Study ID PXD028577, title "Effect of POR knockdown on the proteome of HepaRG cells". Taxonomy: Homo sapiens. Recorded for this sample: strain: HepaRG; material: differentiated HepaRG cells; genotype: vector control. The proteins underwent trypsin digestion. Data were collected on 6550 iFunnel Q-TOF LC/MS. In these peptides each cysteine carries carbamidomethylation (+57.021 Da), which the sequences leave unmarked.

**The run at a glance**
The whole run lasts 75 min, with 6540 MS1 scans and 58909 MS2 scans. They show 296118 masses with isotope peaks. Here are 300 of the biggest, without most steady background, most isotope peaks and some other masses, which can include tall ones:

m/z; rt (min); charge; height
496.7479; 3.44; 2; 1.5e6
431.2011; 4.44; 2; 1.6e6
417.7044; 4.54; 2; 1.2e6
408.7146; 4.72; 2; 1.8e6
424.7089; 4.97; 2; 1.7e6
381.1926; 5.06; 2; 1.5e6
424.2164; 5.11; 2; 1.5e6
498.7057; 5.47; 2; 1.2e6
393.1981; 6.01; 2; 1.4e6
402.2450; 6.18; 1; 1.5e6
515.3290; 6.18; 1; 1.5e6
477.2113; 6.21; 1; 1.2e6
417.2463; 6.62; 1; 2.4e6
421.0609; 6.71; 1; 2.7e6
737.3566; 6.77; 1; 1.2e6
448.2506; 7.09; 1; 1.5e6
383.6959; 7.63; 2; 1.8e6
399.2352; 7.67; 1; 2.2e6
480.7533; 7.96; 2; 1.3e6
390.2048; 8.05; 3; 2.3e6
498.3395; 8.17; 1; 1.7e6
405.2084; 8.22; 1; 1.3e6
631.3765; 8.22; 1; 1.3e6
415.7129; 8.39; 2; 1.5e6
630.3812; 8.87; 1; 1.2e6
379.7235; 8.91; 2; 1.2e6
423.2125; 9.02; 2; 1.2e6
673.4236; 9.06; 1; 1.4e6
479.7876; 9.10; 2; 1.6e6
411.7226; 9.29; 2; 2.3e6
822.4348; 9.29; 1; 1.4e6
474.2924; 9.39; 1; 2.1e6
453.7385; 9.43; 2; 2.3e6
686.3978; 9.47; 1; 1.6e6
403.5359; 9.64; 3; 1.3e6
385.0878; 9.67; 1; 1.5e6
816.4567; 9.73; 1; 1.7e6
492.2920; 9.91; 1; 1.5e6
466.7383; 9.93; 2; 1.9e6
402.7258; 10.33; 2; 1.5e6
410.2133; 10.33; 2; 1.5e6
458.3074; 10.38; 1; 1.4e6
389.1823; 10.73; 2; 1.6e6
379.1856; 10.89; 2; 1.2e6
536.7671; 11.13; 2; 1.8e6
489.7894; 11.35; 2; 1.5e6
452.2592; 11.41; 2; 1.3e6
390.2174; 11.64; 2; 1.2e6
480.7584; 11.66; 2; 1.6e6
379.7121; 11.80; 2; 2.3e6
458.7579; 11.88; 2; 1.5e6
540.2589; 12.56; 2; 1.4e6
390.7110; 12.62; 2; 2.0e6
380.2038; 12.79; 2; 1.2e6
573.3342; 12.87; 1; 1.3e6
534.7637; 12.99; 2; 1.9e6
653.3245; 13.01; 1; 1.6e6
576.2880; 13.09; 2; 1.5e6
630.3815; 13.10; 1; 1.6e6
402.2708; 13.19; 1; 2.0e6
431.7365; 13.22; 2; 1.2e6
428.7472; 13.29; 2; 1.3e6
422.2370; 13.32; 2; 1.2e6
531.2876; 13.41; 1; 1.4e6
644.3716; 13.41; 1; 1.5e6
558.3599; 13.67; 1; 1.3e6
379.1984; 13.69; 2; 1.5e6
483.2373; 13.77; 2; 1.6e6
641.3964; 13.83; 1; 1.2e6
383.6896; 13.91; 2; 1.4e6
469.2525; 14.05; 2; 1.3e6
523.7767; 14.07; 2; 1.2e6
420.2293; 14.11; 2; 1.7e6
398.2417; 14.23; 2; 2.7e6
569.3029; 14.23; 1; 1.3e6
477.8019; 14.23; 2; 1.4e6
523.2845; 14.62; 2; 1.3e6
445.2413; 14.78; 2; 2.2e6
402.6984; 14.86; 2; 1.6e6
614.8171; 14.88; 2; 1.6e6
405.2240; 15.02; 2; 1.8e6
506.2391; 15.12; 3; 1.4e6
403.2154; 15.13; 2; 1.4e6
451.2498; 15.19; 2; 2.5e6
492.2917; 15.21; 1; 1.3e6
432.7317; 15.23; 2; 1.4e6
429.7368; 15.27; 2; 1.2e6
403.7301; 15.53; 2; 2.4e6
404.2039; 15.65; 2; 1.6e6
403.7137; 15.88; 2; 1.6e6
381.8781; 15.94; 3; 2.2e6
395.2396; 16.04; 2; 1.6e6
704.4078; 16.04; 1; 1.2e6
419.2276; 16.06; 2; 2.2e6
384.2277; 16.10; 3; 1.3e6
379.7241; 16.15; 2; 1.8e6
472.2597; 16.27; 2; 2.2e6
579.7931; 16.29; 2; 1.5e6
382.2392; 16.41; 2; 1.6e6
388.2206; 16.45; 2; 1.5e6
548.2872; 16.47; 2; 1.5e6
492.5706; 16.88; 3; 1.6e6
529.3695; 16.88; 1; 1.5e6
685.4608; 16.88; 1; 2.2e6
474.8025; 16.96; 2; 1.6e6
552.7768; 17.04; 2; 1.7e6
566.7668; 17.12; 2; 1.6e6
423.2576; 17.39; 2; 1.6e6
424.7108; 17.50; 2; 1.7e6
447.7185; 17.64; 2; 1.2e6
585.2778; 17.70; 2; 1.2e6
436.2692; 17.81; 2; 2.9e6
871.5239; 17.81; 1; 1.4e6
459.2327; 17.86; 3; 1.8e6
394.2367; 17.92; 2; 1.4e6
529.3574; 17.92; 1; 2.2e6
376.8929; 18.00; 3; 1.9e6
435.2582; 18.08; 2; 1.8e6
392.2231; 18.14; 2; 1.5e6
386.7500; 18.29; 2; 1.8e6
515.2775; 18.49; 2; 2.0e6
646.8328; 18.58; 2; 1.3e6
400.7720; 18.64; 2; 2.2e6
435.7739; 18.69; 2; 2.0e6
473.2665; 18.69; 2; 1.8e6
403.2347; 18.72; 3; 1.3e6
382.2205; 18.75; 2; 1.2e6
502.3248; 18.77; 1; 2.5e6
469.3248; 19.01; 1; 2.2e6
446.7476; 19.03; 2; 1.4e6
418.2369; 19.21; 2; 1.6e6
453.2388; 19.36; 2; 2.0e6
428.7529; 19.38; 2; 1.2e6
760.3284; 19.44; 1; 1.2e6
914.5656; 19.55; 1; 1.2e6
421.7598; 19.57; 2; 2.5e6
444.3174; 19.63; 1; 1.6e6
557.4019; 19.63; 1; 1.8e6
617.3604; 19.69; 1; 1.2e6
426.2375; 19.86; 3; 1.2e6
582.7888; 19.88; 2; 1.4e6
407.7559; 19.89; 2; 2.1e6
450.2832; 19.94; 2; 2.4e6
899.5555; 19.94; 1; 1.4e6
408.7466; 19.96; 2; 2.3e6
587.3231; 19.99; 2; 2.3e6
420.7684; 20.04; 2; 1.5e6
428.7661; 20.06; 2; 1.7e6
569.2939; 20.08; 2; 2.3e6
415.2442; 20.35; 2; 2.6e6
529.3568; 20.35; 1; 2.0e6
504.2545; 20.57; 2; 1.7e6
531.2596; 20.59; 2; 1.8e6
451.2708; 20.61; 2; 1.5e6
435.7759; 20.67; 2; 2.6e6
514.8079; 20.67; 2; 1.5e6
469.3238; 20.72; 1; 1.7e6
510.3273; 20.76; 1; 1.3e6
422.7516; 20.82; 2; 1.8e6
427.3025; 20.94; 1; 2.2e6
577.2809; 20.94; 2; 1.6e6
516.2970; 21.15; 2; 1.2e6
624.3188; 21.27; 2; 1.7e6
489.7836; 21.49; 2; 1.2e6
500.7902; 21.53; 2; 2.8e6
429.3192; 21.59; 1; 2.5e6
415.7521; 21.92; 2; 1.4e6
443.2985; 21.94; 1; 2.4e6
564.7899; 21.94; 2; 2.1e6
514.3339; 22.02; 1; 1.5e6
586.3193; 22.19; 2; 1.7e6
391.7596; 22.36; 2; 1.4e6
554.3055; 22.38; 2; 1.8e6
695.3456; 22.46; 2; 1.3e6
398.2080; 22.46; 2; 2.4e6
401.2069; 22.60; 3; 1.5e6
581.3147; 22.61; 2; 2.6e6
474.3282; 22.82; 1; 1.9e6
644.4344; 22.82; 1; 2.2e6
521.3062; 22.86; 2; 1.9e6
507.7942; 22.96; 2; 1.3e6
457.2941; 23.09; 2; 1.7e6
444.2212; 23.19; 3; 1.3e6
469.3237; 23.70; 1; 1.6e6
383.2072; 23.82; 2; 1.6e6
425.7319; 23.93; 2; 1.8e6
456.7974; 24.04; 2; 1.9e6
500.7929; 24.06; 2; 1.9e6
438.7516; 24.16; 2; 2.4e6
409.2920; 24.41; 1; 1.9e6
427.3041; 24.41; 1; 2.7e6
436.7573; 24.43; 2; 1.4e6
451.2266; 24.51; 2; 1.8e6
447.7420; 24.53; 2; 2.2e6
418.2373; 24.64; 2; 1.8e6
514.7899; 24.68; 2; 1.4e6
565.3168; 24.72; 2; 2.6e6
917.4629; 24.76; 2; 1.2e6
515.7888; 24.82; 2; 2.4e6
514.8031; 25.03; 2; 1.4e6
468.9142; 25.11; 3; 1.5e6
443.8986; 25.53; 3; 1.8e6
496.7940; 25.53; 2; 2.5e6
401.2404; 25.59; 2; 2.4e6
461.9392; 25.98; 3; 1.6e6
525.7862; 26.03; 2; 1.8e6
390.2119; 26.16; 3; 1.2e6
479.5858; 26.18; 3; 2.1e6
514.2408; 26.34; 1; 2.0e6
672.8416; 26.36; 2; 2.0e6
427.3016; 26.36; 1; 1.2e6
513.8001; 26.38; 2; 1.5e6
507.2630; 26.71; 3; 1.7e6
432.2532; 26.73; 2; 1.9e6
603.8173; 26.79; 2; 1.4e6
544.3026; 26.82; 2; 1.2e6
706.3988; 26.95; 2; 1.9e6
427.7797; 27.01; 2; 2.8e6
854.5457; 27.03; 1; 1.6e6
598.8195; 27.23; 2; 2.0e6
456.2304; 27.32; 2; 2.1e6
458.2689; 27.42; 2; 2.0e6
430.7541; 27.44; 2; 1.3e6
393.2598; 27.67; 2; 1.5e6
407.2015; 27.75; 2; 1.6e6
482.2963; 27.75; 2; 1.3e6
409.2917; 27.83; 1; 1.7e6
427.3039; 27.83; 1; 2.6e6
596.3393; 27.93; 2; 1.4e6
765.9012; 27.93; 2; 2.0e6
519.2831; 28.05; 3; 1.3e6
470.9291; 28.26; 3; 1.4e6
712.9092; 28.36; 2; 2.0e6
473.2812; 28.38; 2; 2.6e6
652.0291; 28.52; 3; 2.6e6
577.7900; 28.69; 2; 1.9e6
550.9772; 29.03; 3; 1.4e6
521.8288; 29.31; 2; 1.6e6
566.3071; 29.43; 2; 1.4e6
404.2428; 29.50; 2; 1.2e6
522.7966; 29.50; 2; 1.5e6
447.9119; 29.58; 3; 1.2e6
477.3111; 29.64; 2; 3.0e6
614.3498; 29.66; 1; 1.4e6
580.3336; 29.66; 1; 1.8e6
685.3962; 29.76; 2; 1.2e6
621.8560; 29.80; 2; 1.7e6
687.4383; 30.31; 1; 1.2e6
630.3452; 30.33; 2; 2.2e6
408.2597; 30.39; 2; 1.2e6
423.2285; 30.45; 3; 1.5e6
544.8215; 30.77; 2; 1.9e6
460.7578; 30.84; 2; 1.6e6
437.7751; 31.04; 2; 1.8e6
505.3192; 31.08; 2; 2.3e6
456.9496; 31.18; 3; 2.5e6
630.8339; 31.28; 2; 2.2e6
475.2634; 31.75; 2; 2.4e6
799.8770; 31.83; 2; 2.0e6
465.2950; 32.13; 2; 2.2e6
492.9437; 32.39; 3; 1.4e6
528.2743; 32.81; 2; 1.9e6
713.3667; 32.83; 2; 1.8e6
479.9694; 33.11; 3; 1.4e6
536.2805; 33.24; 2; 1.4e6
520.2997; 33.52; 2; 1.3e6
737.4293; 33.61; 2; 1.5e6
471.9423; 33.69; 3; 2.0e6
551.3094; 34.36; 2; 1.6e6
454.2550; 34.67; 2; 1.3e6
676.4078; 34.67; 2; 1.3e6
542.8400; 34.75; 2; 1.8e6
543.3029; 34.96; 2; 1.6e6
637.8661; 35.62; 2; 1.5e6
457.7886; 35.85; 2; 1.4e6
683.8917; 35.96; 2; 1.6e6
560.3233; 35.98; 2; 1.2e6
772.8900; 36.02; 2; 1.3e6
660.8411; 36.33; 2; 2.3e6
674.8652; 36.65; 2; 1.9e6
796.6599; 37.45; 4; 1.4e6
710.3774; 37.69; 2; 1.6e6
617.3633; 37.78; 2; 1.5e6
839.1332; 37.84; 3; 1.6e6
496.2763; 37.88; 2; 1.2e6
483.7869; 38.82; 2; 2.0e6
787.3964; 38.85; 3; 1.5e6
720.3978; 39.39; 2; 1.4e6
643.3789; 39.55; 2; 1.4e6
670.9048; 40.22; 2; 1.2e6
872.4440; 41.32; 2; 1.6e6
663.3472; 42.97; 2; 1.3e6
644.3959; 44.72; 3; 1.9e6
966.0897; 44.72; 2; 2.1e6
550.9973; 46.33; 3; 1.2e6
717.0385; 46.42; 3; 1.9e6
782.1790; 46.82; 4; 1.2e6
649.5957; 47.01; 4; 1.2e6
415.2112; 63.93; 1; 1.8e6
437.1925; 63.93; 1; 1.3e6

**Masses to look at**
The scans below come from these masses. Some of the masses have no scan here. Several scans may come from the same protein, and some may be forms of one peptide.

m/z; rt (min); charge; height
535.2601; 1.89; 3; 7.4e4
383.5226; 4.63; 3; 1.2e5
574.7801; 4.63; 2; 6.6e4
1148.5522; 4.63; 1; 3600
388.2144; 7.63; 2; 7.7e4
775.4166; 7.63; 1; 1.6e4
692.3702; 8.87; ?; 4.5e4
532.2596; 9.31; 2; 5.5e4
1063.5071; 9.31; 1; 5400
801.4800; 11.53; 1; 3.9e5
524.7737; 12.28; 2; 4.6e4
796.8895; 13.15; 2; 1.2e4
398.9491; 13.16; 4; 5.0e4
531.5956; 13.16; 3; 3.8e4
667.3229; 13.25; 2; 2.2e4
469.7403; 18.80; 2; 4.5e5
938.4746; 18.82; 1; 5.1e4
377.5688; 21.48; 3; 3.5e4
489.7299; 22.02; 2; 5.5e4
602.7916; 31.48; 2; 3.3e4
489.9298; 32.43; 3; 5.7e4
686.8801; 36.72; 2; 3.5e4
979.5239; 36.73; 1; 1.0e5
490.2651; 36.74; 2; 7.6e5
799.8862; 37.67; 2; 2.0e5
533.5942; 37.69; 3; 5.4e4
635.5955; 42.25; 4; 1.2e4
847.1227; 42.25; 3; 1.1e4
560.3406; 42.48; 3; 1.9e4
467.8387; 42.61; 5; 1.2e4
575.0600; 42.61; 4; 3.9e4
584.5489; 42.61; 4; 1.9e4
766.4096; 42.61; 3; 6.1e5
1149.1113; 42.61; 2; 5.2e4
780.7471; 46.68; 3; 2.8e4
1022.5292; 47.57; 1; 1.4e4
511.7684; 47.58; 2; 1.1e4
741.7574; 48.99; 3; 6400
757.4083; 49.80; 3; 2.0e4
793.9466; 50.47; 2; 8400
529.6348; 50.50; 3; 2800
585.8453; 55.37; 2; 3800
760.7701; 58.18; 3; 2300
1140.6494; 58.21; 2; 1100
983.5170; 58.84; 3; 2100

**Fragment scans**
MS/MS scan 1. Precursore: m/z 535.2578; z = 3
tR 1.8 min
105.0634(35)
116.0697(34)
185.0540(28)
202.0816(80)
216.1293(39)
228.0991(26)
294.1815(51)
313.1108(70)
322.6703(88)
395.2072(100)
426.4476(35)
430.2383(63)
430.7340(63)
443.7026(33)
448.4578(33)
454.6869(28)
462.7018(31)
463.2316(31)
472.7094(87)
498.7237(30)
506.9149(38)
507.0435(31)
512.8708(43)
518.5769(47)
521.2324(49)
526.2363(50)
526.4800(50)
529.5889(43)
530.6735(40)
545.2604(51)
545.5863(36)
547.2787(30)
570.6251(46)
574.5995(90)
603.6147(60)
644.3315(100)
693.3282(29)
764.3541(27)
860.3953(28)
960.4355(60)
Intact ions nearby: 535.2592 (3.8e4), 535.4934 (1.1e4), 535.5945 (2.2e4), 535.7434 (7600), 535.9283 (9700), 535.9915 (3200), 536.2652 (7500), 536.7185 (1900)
Identified fragments: 185.0540 b2-NH3; 202.0816 b2; 313.1108 b3-NH3; 322.6703 y6²⁺; 430.2383 y8²⁺; 529.5889 precursor-NH3³⁺; 547.2787 y5; 644.3315 y6; 693.3282 y13-NH3²⁺; 960.4355 b9
ID: SNQN[Deamidated]GKDSKPSSTPR
Confidence: 0.45
Competing matches: another sequence or form, 0.55

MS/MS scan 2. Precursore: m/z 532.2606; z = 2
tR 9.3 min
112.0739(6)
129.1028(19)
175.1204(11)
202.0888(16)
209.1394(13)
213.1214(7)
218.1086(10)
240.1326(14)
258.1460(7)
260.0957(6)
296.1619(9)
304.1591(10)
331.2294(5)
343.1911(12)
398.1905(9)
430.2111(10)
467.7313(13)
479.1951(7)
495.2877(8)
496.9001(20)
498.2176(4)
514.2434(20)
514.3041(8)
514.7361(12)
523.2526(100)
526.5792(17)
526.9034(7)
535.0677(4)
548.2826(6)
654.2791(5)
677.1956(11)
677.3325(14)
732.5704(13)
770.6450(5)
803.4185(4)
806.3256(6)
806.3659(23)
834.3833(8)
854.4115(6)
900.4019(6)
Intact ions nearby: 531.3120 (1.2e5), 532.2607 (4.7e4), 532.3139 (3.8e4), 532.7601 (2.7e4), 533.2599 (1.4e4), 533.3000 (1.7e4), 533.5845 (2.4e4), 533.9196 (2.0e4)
Identified fragments: 175.1204 y1; 240.1326 b2-H2O; 258.1460 b2; 304.1591 y2; 467.7313 y7²⁺; 498.2176 b4-H2O; 523.2526 precursor-H2O²⁺; 548.2826 y4; 677.3325 y5; 806.3659 y6
ID: EKEELMER
Confidence: 0.99
Competing matches: nothing close

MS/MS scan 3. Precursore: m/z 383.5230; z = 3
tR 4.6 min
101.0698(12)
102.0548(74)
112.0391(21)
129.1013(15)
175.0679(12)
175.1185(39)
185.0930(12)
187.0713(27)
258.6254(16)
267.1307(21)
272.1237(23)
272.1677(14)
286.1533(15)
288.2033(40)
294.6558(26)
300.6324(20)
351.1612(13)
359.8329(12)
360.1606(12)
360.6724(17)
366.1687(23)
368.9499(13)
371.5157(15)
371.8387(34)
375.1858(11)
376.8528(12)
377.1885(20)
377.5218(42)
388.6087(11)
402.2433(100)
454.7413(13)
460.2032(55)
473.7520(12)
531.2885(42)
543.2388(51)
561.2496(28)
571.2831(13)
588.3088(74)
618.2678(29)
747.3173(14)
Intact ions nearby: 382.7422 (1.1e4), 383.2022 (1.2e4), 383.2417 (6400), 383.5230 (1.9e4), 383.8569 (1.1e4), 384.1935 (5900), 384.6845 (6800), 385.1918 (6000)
Identified fragments: 102.0548 E immonium; 175.1185 y1; 187.0713 int GE; 272.1237 b5-H2O²⁺; 288.2033 y2; 294.6558 y5²⁺; 300.6324 b6-H2O²⁺; 377.5218 precursor-H2O³⁺; 402.2433 y3; 460.2032 b4; 531.2885 y4; 543.2388 b5-H2O; 561.2496 b5; 571.2831 y5-NH3; 588.3088 y5; 618.2678 b6; 747.3173 b7
ID: KDSETGENIR
Confidence: 0.99
Competing matches: nothing close

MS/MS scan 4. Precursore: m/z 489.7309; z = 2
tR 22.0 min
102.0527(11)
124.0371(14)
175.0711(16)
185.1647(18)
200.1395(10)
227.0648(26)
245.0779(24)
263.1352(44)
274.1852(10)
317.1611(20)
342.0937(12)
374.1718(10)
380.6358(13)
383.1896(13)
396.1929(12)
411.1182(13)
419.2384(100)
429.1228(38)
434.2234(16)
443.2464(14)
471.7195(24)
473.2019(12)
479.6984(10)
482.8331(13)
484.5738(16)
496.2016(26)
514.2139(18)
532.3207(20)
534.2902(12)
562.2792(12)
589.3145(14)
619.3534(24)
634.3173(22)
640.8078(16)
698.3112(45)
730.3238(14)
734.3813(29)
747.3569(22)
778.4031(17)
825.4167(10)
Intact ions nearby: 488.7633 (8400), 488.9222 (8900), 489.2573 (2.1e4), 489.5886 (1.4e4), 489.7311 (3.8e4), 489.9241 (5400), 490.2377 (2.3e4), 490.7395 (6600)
Identified fragments: 227.0648 b2-H2O; 245.0779 b2; 734.3813 y6
ID: EDQKM[Oxidation]SPK
Confidence: 0.60
Competing matches: another sequence or form, 0.40

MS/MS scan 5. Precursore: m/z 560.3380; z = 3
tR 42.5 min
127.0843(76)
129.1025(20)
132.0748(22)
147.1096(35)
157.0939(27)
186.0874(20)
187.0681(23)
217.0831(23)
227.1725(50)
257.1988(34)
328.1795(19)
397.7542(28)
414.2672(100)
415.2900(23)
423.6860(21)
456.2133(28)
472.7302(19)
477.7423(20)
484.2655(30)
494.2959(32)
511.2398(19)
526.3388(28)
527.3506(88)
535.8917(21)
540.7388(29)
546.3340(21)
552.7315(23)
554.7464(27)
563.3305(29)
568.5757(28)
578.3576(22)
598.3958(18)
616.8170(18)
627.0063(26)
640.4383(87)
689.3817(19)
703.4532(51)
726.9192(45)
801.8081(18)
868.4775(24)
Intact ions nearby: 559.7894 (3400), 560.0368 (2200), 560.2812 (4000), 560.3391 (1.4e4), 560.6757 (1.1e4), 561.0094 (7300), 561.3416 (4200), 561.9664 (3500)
Identified fragments: 129.1025 y1-H2O; 147.1096 y1; 227.1725 b2; 397.7542 y7-NH3²⁺; 414.2672 y4; 527.3506 y5; 640.4383 y6; 726.9192 y13²⁺; 868.4775 b8
ID: LLLEGVENK[Carbamyl]LIPGLK
Confidence: 0.40
Competing matches: another sequence or form, 0.60

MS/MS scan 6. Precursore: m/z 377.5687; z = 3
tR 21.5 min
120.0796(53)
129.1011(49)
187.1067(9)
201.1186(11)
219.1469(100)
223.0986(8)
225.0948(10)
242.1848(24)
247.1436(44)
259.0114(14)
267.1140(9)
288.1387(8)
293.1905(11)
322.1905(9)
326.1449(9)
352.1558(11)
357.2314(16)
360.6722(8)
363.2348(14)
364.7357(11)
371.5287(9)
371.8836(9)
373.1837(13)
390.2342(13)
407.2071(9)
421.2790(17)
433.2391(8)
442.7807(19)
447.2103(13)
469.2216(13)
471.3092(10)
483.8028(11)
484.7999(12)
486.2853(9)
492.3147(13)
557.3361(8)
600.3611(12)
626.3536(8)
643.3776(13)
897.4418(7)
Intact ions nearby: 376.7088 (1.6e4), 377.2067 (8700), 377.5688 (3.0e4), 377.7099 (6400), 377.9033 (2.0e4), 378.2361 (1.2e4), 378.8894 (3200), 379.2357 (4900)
Identified fragments: 120.0796 F immonium; 129.1011 y1-H2O; 219.1469 a2; 242.1848 int IK; 247.1436 b2; 293.1905 b5²⁺; 322.1905 y5²⁺; 433.2391 y3; 442.7807 y7²⁺; 483.8028 y8-NH3²⁺; 492.3147 y8²⁺; 626.3536 y5-NH3; 643.3776 y5
ID: FVIKPIDK[Carbamyl]K
Confidence: 0.75
Competing matches: another sequence or form, 0.25

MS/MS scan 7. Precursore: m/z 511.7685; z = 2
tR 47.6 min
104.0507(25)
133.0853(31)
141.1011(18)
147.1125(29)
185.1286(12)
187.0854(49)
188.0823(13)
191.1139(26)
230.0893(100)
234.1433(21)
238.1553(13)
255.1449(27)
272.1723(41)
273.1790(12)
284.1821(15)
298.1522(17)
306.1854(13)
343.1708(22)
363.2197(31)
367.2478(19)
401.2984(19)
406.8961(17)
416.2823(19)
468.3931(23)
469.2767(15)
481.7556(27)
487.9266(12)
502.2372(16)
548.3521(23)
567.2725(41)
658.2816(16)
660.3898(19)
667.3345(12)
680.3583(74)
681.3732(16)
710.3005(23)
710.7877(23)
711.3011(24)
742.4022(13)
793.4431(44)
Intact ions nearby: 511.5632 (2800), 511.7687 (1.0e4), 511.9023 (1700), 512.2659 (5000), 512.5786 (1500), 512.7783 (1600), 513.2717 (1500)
Identified fragments: 147.1125 y1; 230.0893 b1; 234.1433 y2; 343.1708 b2; 567.2725 y5; 680.3583 y6; 793.4431 y7
ID: [Carbamyl]-WLLDFASK
Confidence: 0.90
Competing matches: nothing close

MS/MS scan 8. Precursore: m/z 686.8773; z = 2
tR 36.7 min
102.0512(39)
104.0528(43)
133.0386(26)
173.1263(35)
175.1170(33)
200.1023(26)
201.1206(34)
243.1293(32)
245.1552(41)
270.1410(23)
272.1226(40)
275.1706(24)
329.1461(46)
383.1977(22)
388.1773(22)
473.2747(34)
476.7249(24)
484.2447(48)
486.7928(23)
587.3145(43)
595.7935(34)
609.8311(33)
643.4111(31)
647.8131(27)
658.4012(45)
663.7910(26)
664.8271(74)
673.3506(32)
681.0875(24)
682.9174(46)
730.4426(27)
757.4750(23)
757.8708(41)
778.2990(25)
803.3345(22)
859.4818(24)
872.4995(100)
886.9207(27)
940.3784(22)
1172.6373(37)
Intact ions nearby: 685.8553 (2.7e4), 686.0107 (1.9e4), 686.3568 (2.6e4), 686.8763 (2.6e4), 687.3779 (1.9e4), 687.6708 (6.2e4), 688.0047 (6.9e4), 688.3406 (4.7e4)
Identified fragments: 173.1263 a2; 175.1170 y1; 201.1206 b2; 270.1410 b3-H2O; 329.1461 int NVD; 484.2447 b5-NH3; 658.4012 y5; 757.4750 y6; 872.4995 y7; 1172.6373 y10
ID: ISSNVDVALLWR
Confidence: 0.90
Competing matches: nothing close

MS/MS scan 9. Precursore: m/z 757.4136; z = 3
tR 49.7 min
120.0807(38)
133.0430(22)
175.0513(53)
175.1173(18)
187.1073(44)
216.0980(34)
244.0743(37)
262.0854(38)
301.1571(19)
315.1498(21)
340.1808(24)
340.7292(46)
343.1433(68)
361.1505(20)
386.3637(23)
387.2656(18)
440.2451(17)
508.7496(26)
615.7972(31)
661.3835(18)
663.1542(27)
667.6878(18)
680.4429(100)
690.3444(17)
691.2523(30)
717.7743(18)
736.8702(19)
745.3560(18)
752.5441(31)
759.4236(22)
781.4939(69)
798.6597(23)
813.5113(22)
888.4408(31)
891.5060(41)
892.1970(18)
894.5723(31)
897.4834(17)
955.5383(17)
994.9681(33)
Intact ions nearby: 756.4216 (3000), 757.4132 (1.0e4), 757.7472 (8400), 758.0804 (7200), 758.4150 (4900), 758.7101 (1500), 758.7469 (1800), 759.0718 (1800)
Identified fragments: 120.0807 F immonium; 175.0513 b1; 175.1173 y1; 187.1073 int SV; 244.0743 b2-H2O; 262.0854 b2; 340.7292 y6²⁺; 343.1433 b3-H2O; 361.1505 b3; 387.2656 y3; 680.4429 y6; 781.4939 y7; 891.5060 y17²⁺; 894.5723 y8; 955.5383 y18²⁺
ID: [Carbamyl]-MSVQPTVSLGGFEITPPVVLR
Confidence: 0.40
Competing matches: another sequence or form, 0.60

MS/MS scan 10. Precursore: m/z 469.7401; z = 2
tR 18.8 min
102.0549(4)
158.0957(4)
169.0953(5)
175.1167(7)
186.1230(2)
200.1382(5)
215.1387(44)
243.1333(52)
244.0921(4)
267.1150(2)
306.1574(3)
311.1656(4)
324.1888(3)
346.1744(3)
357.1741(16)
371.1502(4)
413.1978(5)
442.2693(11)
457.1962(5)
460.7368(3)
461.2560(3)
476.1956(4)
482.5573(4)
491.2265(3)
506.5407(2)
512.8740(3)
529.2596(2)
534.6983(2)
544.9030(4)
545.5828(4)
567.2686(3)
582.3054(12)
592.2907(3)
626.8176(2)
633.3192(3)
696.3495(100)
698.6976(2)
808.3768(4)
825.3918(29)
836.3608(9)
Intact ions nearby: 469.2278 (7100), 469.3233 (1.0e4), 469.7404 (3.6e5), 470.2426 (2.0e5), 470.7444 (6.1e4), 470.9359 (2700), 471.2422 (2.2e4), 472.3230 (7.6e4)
Identified fragments: 102.0549 E immonium; 175.1167 y1; 215.1387 a2; 243.1333 b2; 244.0921 int EN; 306.1574 y2; 357.1741 b3; 413.1978 y6²⁺; 460.7368 precursor-H2O²⁺; 582.3054 y4; 633.3192 b5; 696.3495 y5; 808.3768 y6-NH3; 825.3918 y6
ID: IENIYMR
Confidence: 0.99
Competing matches: nothing close

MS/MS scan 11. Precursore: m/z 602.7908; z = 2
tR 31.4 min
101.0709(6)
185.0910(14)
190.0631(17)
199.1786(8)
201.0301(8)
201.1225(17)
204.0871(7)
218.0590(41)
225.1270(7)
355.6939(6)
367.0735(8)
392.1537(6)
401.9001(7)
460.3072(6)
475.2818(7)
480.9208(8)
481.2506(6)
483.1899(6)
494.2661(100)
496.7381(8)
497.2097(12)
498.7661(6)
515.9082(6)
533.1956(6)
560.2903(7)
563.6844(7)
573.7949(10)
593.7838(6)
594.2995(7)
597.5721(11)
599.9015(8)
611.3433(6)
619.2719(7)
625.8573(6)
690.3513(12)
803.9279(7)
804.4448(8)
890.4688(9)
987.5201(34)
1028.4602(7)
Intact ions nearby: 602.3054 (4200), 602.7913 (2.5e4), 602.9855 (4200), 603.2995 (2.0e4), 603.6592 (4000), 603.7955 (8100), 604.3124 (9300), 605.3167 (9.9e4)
Identified fragments: 185.0910 int PS; 190.0631 a2; 201.1225 int SL; 218.0590 b2; 494.2661 y8²⁺; 497.2097 b5-H2O; 593.7838 precursor-H2O²⁺; 690.3513 y5; 890.4688 y7; 987.5201 y8
ID: GCPSLSELWR
Confidence: 0.90
Competing matches: nothing close

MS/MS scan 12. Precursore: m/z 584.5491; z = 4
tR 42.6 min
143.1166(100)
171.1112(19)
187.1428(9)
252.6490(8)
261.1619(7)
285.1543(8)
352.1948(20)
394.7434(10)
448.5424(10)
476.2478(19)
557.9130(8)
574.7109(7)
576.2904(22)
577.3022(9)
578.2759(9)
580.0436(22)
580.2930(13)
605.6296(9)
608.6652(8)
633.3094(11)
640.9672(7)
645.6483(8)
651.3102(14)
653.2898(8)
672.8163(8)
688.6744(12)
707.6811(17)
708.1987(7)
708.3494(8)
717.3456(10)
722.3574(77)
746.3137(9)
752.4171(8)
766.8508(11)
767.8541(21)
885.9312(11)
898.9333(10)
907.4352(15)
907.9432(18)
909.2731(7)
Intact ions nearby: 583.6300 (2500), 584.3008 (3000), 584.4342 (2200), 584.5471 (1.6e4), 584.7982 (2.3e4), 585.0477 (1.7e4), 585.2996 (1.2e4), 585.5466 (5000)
Identified fragments: 143.1166 a2; 171.1112 b2; 252.6490 b5-H2O²⁺; 285.1543 int NGL; 352.1948 int TLH; 476.2478 y4; 577.3022 y5; 580.0436 precursor-H2O⁴⁺; 580.2930 precursor-NH3⁴⁺; 688.6744 y18³⁺; 722.3574 y19³⁺; 766.8508 b14²⁺; 898.9333 y16-NH3²⁺; 907.4352 y16²⁺; 907.9432 y16²⁺ isotope
ID: GITLHPELFSIDNGLLTPTMK, carrying a potassium ion in place of a proton (+37.956 Da) at an undetermined site
Confidence: 0.40
Competing matches: another sequence or form, 0.60

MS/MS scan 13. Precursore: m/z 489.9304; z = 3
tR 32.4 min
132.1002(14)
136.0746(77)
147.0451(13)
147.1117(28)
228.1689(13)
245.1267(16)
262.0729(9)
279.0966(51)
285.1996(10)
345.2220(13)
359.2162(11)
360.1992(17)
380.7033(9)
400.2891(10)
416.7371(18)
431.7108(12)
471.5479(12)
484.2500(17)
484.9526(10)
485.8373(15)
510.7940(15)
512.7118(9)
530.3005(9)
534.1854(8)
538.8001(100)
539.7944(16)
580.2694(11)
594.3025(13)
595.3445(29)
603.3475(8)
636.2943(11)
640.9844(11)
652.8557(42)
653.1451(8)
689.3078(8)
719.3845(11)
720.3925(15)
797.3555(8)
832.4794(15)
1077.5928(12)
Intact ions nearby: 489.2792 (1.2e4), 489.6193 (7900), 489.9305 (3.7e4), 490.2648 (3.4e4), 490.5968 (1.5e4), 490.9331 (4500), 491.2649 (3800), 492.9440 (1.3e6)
Identified fragments: 136.0746 Y immonium; 147.1117 y1; 228.1689 int VK; 245.1267 int PF; 279.0966 b2; 360.1992 y6²⁺; 416.7371 y7²⁺; 484.2500 precursor-NH3³⁺; 538.8001 y9²⁺; 595.3445 y10²⁺; 636.2943 b5; 652.8557 y11²⁺; 719.3845 y6; 832.4794 y7
ID: YDLPFITDEVKK
Confidence: 0.99
Competing matches: nothing close

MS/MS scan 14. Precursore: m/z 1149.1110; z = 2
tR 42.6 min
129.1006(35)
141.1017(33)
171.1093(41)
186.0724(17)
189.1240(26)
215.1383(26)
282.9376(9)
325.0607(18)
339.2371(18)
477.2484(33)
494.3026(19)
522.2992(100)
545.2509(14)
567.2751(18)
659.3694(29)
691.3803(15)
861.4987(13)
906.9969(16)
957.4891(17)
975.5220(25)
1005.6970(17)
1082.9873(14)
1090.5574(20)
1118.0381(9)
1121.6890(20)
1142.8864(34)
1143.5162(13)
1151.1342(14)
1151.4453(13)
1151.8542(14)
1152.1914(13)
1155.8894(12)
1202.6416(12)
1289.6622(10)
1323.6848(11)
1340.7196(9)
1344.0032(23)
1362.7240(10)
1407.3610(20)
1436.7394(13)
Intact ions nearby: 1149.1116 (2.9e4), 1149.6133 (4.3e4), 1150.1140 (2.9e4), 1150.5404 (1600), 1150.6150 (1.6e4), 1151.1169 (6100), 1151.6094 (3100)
Identified fragments: 129.1006 y1-H2O; 171.1093 b2; 494.3026 a5; 522.2992 b5; 957.4891 y9-NH3; 1202.6416 y11; 1289.6622 y12; 1323.6848 b12; 1436.7394 y13
ID: GITLHPELFSIDNGLLTPTMK
Confidence: 0.90
Competing matches: nothing close

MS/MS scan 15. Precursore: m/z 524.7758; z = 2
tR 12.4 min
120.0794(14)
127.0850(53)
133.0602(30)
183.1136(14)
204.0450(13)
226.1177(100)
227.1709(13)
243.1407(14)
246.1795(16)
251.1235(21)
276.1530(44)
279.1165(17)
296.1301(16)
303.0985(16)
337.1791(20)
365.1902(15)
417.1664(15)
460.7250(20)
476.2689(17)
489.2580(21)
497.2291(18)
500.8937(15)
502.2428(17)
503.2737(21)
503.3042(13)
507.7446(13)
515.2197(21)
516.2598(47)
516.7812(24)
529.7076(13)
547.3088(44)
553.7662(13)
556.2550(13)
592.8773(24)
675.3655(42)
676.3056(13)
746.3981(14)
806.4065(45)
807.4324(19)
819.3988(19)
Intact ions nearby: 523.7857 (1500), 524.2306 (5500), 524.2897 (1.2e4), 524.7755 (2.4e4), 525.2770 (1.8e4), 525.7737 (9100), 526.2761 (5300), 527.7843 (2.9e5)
Identified fragments: 226.1177 b2-NH3; 243.1407 b2; 276.1530 y2; 476.2689 y4; 489.2580 y8²⁺; 502.2428 b4; 516.2598 precursor-NH3²⁺; 547.3088 y5; 556.2550 b5-NH3; 675.3655 y6; 806.4065 y7
ID: AK[Carbamyl]MQASIEK
Confidence: 0.85
Competing matches: [Carbamyl]-AKMQASIEK, 0.05

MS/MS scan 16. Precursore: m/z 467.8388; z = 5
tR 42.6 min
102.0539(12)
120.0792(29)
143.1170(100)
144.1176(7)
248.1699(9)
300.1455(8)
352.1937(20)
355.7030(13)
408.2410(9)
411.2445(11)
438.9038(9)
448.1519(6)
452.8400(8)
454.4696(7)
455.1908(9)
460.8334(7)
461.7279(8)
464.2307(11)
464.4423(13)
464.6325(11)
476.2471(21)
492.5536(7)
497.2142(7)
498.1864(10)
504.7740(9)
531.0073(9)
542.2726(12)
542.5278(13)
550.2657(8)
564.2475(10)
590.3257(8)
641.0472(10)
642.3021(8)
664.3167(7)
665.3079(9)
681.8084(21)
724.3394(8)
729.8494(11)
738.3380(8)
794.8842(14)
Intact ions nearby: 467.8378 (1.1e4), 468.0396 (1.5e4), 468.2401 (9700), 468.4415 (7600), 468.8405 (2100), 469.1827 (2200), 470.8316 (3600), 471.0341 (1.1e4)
Identified fragments: no assignments
ID: no peptide assigned

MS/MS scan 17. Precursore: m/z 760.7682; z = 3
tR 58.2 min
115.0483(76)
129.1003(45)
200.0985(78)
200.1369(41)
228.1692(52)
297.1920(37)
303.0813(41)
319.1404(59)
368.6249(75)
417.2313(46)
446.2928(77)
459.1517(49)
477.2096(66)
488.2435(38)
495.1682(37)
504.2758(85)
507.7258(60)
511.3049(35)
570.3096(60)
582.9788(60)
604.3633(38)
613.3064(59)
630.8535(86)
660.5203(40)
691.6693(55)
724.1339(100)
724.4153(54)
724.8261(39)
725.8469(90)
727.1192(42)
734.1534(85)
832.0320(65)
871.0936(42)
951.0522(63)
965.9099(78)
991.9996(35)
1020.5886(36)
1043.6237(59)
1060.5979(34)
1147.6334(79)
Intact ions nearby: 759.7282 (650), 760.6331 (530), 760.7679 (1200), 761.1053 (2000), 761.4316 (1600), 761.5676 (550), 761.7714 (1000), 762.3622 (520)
Identified fragments: 129.1003 y1-H2O; 446.2928 y4; 604.3633 y6; 630.8535 y12²⁺; 1020.5886 b9; 1060.5979 y10; 1147.6334 y11
ID: LPLNMLPQLISNLTQASVSLK
Confidence: 0.90
Competing matches: nothing close

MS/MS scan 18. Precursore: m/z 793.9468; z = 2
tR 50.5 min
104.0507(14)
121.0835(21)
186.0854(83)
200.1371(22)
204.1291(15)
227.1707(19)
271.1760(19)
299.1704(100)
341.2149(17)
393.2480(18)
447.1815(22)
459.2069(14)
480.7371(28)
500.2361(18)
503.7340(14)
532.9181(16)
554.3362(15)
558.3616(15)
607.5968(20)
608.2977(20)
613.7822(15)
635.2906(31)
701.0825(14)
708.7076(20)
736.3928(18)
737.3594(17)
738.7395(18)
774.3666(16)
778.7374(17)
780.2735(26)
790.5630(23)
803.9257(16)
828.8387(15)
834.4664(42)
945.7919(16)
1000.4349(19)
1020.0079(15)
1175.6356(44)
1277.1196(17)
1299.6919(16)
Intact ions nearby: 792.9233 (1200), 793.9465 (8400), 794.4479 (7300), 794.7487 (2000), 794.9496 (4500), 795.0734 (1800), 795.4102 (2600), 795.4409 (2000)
Identified fragments: 186.0854 b2; 271.1760 a3; 299.1704 b3; 341.2149 int NLI; 558.3616 y6; 736.3928 b7-NH3; 834.4664 y8; 1175.6356 y11
ID: ANLINNIFELAGLGK
Confidence: 0.90
Competing matches: nothing close

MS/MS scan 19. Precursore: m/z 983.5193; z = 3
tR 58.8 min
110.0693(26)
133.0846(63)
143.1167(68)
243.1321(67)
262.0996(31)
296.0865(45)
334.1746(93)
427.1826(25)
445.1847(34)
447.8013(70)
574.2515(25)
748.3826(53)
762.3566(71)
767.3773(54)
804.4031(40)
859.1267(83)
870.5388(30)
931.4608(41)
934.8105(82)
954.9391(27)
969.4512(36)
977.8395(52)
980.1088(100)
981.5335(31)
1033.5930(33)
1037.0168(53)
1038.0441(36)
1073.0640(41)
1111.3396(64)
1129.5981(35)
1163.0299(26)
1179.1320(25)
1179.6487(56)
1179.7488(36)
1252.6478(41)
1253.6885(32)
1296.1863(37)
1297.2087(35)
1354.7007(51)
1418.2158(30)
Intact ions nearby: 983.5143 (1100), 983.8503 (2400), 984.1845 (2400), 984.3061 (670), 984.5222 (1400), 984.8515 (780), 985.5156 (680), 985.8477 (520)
Identified fragments: 110.0693 H immonium; 243.1321 b2; 334.1746 int SFV; 427.1826 b4-H2O; 445.1847 b4; 574.2515 b5-H2O; 804.4031 b7; 931.4608 y16²⁺; 977.8395 precursor-NH3³⁺; 1033.5930 y9; 1073.0640 y19²⁺; 1129.5981 y20²⁺; 1179.1320 y21²⁺; 1252.6478 y22²⁺; 1296.1863 y23²⁺; 1418.2158 y25²⁺
ID: IEDSFVIAVLAEETHNFGLNFLQTIK
Confidence: 0.90
Competing matches: nothing close

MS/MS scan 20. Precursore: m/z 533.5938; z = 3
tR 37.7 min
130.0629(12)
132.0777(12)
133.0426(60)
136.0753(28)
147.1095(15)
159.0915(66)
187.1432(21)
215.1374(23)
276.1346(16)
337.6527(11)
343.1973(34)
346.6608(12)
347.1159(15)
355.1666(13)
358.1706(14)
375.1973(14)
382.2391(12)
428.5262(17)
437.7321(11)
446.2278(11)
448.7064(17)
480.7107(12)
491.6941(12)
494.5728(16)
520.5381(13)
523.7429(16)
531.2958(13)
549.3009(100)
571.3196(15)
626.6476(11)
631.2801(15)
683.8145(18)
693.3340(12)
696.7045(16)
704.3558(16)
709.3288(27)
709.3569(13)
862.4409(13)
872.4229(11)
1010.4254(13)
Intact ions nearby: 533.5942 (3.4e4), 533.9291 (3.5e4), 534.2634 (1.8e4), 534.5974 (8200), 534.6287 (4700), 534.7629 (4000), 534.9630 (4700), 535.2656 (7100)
Identified fragments: 133.0426 C(cam) immonium; 147.1095 y1; 159.0915 W immonium; 187.1432 a2; 215.1374 b2; 276.1346 int QF; 343.1973 b3; 346.6608 y6-NH3²⁺; 347.1159 int WC; 355.1666 y6²⁺; 375.1973 int QFV; 531.2958 y5-H2O; 549.3009 y5; 571.3196 b5-H2O; 683.8145 y11-H2O²⁺; 704.3558 b6; 709.3288 y6; 872.4229 b7-H2O; 1010.4254 y8
ID: TIQFVDWCPTGFK
Confidence: 0.99
Competing matches: nothing close

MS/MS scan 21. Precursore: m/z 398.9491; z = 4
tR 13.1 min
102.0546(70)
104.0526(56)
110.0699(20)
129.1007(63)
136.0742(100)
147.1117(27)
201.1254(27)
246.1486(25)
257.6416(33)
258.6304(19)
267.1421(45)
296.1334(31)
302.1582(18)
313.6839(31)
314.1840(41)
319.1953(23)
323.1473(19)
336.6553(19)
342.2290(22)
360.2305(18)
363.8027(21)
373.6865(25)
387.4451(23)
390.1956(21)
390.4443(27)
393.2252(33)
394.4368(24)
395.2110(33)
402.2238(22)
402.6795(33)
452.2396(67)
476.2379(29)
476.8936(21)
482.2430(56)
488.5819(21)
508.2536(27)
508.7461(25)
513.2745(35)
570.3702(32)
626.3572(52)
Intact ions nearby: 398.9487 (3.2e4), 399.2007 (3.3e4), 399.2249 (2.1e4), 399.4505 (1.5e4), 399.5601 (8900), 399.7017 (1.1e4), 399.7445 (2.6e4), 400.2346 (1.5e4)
Identified fragments: 102.0546 E immonium; 104.0526 M immonium; 110.0699 H immonium; 129.1007 y1-H2O; 136.0742 Y immonium; 147.1117 y1; 296.1334 int GHT; 313.6839 y6²⁺; 319.1953 y3; 336.6553 b6-H2O²⁺; 395.2110 y7²⁺; 402.6795 b7²⁺; 452.2396 y8²⁺; 513.2745 y5; 626.3572 y6
ID: MKETAENYLGHTAK
Confidence: 0.90
Competing matches: nothing close

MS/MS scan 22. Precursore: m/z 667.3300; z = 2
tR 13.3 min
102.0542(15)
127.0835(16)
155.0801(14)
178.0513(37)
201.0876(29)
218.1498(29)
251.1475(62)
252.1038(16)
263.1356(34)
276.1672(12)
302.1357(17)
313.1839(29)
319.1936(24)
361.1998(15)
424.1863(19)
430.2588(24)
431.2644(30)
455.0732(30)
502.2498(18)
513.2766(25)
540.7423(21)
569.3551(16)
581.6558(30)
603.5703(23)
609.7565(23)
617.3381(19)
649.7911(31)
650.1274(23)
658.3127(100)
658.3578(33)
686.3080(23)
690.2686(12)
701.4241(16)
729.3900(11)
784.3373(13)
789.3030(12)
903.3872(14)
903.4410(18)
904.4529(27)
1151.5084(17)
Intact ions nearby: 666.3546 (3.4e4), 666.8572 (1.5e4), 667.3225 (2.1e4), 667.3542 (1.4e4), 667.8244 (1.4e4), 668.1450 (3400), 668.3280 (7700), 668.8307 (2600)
Identified fragments: 102.0542 a1; 218.1498 y2; 302.1357 b3; 319.1936 y3; 513.2766 y5; 658.3127 precursor-H2O²⁺; 690.2686 b6-H2O
ID: ETAENYLGHTAK
Confidence: 0.90
Competing matches: nothing close

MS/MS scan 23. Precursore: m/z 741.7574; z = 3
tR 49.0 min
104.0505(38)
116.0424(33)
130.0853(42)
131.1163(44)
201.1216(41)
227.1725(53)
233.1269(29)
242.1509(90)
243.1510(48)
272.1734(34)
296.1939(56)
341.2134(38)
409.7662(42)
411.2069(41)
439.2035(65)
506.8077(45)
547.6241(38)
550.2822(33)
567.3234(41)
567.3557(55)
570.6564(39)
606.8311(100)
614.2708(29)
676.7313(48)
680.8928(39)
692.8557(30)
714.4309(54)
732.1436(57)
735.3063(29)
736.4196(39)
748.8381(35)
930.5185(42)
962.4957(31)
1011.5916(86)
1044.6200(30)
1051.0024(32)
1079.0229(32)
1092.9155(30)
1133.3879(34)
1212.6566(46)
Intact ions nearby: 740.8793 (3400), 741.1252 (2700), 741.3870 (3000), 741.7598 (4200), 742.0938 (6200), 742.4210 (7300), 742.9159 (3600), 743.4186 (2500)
Identified fragments: no assignments
ID: no confident match

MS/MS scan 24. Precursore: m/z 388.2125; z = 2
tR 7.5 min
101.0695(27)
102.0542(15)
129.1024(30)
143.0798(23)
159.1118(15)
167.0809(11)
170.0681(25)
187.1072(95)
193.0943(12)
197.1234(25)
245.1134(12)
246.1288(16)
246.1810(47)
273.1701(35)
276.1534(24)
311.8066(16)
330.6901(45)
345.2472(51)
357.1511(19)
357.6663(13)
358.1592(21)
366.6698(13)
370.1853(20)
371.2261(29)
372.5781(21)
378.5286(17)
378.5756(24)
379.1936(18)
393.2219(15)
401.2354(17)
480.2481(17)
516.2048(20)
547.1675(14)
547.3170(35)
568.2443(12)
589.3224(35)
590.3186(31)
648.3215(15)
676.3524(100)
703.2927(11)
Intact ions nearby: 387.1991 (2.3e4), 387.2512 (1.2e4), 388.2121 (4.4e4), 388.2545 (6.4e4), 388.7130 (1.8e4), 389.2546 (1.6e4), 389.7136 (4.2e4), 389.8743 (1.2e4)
Identified fragments: 102.0542 E immonium; 129.1024 y1-H2O; 159.1118 a2; 187.1072 b2; 276.1534 y2; 371.2261 y3-H2O; 589.3224 y5; 676.3524 y6
ID: VSEAIEK
Confidence: 0.85
Competing matches: another sequence or form, 0.15

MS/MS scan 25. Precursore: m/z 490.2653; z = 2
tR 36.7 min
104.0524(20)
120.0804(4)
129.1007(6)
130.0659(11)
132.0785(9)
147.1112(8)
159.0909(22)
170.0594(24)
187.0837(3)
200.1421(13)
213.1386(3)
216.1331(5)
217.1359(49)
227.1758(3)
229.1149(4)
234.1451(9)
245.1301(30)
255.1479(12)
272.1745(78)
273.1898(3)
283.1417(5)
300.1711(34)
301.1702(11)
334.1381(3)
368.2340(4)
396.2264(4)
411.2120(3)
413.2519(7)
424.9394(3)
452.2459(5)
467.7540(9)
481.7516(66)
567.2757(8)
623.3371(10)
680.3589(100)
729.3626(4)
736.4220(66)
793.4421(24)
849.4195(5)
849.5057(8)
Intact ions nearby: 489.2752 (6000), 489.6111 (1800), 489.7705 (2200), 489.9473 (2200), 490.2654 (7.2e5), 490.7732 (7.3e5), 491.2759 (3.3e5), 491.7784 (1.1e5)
Against scan 7, the neutral mass is about 43.01 Da lighter. Shared peaks include scan 7's y1, y2, y5, y6 and y7. Moved by the same mass: that scan's b2 to 300.1711.
Identified fragments: 120.0804 F immonium; 129.1007 y1-H2O; 147.1112 y1; 159.0909 W immonium; 216.1331 y2-H2O; 227.1758 int LL; 234.1451 y2; 272.1745 a2; 300.1711 b2; 334.1381 int DFA; 413.2519 b3; 452.2459 y4; 481.7516 precursor-NH3²⁺; 567.2757 y5; 680.3589 y6; 793.4421 y7
ID: WLLDFASK
Confidence: 0.99
Competing matches: nothing close

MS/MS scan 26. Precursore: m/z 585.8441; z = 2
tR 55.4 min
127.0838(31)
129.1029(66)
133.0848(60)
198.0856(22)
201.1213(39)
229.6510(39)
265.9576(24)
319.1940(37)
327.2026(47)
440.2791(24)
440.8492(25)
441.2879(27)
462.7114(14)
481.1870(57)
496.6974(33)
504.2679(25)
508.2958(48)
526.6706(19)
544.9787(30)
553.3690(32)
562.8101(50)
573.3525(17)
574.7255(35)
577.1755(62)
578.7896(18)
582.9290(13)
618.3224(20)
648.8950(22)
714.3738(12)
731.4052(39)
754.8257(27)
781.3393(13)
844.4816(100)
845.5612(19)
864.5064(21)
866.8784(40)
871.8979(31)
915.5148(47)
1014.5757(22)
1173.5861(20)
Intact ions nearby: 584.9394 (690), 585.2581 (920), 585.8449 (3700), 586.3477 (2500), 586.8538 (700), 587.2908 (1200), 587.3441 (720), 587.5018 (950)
Identified fragments: 129.1029 a1; 327.2026 b3; 440.2791 b4; 504.2679 y4; 553.3690 b5; 618.3224 y5; 714.3738 y6-NH3; 731.4052 y6; 844.4816 y7; 864.5064 b8-NH3; 915.5148 y8; 1014.5757 y9
ID: [Carbamyl]-LVALLNTLDR
Confidence: 0.90
Competing matches: nothing close

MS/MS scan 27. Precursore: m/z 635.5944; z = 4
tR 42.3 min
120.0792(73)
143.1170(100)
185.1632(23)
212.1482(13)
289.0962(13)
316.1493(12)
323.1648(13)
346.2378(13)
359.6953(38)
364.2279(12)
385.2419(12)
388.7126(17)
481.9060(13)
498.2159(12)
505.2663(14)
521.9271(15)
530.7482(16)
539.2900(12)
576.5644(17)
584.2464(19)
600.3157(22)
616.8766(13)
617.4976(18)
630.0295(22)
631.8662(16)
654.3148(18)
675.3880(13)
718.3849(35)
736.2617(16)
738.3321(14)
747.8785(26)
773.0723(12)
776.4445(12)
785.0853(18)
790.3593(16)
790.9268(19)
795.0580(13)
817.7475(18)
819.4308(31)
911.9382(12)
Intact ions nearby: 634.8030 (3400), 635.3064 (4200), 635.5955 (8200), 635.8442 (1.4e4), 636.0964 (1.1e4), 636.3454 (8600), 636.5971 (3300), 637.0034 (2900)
Identified fragments: 120.0792 F immonium; 143.1170 a2; 316.1493 int SID; 359.6953 y6²⁺; 385.2419 b4; 539.2900 b10-H2O²⁺; 600.3157 y11-NH3²⁺; 718.3849 y6; 747.8785 b14²⁺; 819.4308 y7
ID: GITLHPELFSIDNGLLTPTMKAK[Carbamyl]
Confidence: 0.35
Competing matches: another sequence or form, 0.65

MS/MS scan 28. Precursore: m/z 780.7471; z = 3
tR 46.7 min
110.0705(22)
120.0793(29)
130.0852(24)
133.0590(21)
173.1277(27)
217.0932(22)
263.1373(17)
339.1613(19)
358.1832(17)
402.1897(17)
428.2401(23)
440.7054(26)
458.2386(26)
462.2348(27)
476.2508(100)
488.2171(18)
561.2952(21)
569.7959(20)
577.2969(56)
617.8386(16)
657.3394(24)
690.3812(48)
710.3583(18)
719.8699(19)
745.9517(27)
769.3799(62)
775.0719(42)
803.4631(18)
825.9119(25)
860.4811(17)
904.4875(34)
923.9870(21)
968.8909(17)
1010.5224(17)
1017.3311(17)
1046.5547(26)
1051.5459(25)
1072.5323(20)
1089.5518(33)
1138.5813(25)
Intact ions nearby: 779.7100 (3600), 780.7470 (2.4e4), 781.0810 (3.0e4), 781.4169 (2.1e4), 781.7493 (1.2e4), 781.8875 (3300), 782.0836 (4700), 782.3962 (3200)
Identified fragments: no assignments
ID: no reliable match

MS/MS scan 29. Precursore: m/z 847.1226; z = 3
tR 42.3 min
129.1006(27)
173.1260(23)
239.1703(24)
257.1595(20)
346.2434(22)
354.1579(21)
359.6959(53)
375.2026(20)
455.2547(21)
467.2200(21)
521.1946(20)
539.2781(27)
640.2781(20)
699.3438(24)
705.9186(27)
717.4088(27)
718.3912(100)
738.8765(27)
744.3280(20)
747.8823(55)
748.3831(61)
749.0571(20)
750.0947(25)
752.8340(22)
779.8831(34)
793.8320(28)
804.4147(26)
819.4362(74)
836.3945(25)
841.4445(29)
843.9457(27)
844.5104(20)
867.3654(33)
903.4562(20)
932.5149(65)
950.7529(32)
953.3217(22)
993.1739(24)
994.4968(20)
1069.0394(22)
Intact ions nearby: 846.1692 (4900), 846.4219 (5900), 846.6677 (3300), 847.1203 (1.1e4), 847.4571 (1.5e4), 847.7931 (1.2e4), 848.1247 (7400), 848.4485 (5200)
Identified fragments: 359.6959 y6²⁺; 539.2781 b10-H2O²⁺; 718.3912 y6; 738.8765 b14-H2O²⁺; 747.8823 b14²⁺; 748.3831 b7; 804.4147 b15²⁺; 819.4362 y7; 841.4445 precursor-NH3³⁺; 932.5149 y8; 1069.0394 y19-H2O²⁺
ID: GITLHPELFSIDNGLLTPTMKAK[Carbamyl]
Confidence: 0.35
Competing matches: GITLHPELFSIDNGLLTPTMK[Carbamyl]AK, 0.05; another sequence or form, 0.60

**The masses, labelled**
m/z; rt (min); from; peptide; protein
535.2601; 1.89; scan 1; SNQN[Deamidated]GKDSKPSSTPR (only a guess); NPM1, if the peptide is right
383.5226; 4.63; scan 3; KDSETGENIR; HSPA9
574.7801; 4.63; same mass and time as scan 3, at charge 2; KDSETGENIR; HSPA9
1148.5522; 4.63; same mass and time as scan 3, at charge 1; KDSETGENIR; HSPA9
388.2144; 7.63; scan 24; VSEAIEK; PTPA
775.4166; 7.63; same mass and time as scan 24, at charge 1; VSEAIEK; PTPA
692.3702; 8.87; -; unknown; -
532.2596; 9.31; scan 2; EKEELMER; MSN (or a close relative)
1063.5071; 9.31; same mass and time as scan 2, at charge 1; EKEELMER; MSN (or a close relative)
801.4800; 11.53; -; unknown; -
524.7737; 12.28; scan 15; AK[Carbamyl]MQASIEK (site uncertain); NPM1
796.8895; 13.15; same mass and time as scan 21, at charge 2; MKETAENYLGHTAK; HSPA9
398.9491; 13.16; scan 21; MKETAENYLGHTAK; HSPA9
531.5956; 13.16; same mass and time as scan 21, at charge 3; MKETAENYLGHTAK; HSPA9
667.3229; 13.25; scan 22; ETAENYLGHTAK; HSPA9
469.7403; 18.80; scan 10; IENIYMR; ACSL1
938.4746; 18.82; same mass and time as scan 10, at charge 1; IENIYMR; ACSL1
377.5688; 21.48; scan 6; FVIKPIDK[Carbamyl]K (uncertain); MSN (or a close relative), if the peptide is right
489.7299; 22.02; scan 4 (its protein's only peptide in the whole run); EDQKM[Oxidation]SPK (uncertain); TRPS1, if the peptide is right (rests on one peptide)
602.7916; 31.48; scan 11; GCPSLSELWR; MTTP
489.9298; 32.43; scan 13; YDLPFITDEVKK; MTTP
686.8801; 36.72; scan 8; ISSNVDVALLWR; MTTP
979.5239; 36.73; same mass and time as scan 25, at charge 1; WLLDFASK; ACSL1
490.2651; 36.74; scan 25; WLLDFASK; ACSL1
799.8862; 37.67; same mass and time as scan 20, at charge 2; TIQFVDWCPTGFK; TUBA1C (or a close relative)
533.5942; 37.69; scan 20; TIQFVDWCPTGFK; TUBA1C (or a close relative)
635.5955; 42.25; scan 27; GITLHPELFSIDNGLLTPTMKAK[Carbamyl] (only a guess); ACSL1, if the peptide is right
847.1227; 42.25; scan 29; GITLHPELFSIDNGLLTPTMKAK[Carbamyl] (only a guess); ACSL1, if the peptide is right
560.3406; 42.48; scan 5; LLLEGVENK[Carbamyl]LIPGLK (only a guess); ACSL1, if the peptide is right
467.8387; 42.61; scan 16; unknown; -
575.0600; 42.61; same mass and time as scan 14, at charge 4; GITLHPELFSIDNGLLTPTMK; ACSL1
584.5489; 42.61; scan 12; GITLHPELFSIDNGLLTPTMK with a potassium ion in place of a proton (+37.956 Da) (unlocalised) (only a guess); ACSL1, if the peptide is right
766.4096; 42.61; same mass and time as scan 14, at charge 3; GITLHPELFSIDNGLLTPTMK; ACSL1
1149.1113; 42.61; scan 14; GITLHPELFSIDNGLLTPTMK; ACSL1
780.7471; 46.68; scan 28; unknown; -
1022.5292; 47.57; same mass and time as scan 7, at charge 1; [Carbamyl]-WLLDFASK; ACSL1
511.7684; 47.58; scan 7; [Carbamyl]-WLLDFASK; ACSL1
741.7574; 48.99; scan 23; unknown; -
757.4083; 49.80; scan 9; [Carbamyl]-MSVQPTVSLGGFEITPPVVLR (only a guess); NPM1, if the peptide is right
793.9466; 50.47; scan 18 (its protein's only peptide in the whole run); ANLINNIFELAGLGK; LNPEP (rests on one peptide)
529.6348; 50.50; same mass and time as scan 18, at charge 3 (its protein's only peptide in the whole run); ANLINNIFELAGLGK; LNPEP (rests on one peptide)
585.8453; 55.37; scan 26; [Carbamyl]-LVALLNTLDR; PTPA (or a close relative)
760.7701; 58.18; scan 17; LPLNMLPQLISNLTQASVSLK; ABCC3
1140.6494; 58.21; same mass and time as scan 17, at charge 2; LPLNMLPQLISNLTQASVSLK; ABCC3
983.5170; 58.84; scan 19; IEDSFVIAVLAEETHNFGLNFLQTIK; MTTP

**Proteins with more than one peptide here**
- Scans 3, 21 and 22: 3 peptides of Stress-70 protein, mitochondrial (HSPA9, P38646). These scans cover residues 174-187 and 625-634 of its 679 residues.
- Scans 7, 10, 14 and 25: 3 peptides of Long-chain-fatty-acid--CoA ligase 1 (ACSL1, P33121). These scans cover residues 388-395, 573-579 and 655-675 of its 698 residues. Scans 5, 12, 27 and 29 may belong here too.
- Scans 8, 11, 13 and 19: 4 peptides of Microsomal triglyceride transfer protein large subunit (MTTP, P55157). These scans cover residues 59-70, 222-247, 300-309 and 511-522 of its 894 residues.
- Scans 24 and 26: 2 peptides of Isoform 1 of Serine/threonine-protein phosphatase 2A activator (PTPA, Q15257-2). These scans cover residues 70-86 of its 323 residues. 1 of the peptides could also come from a close relative.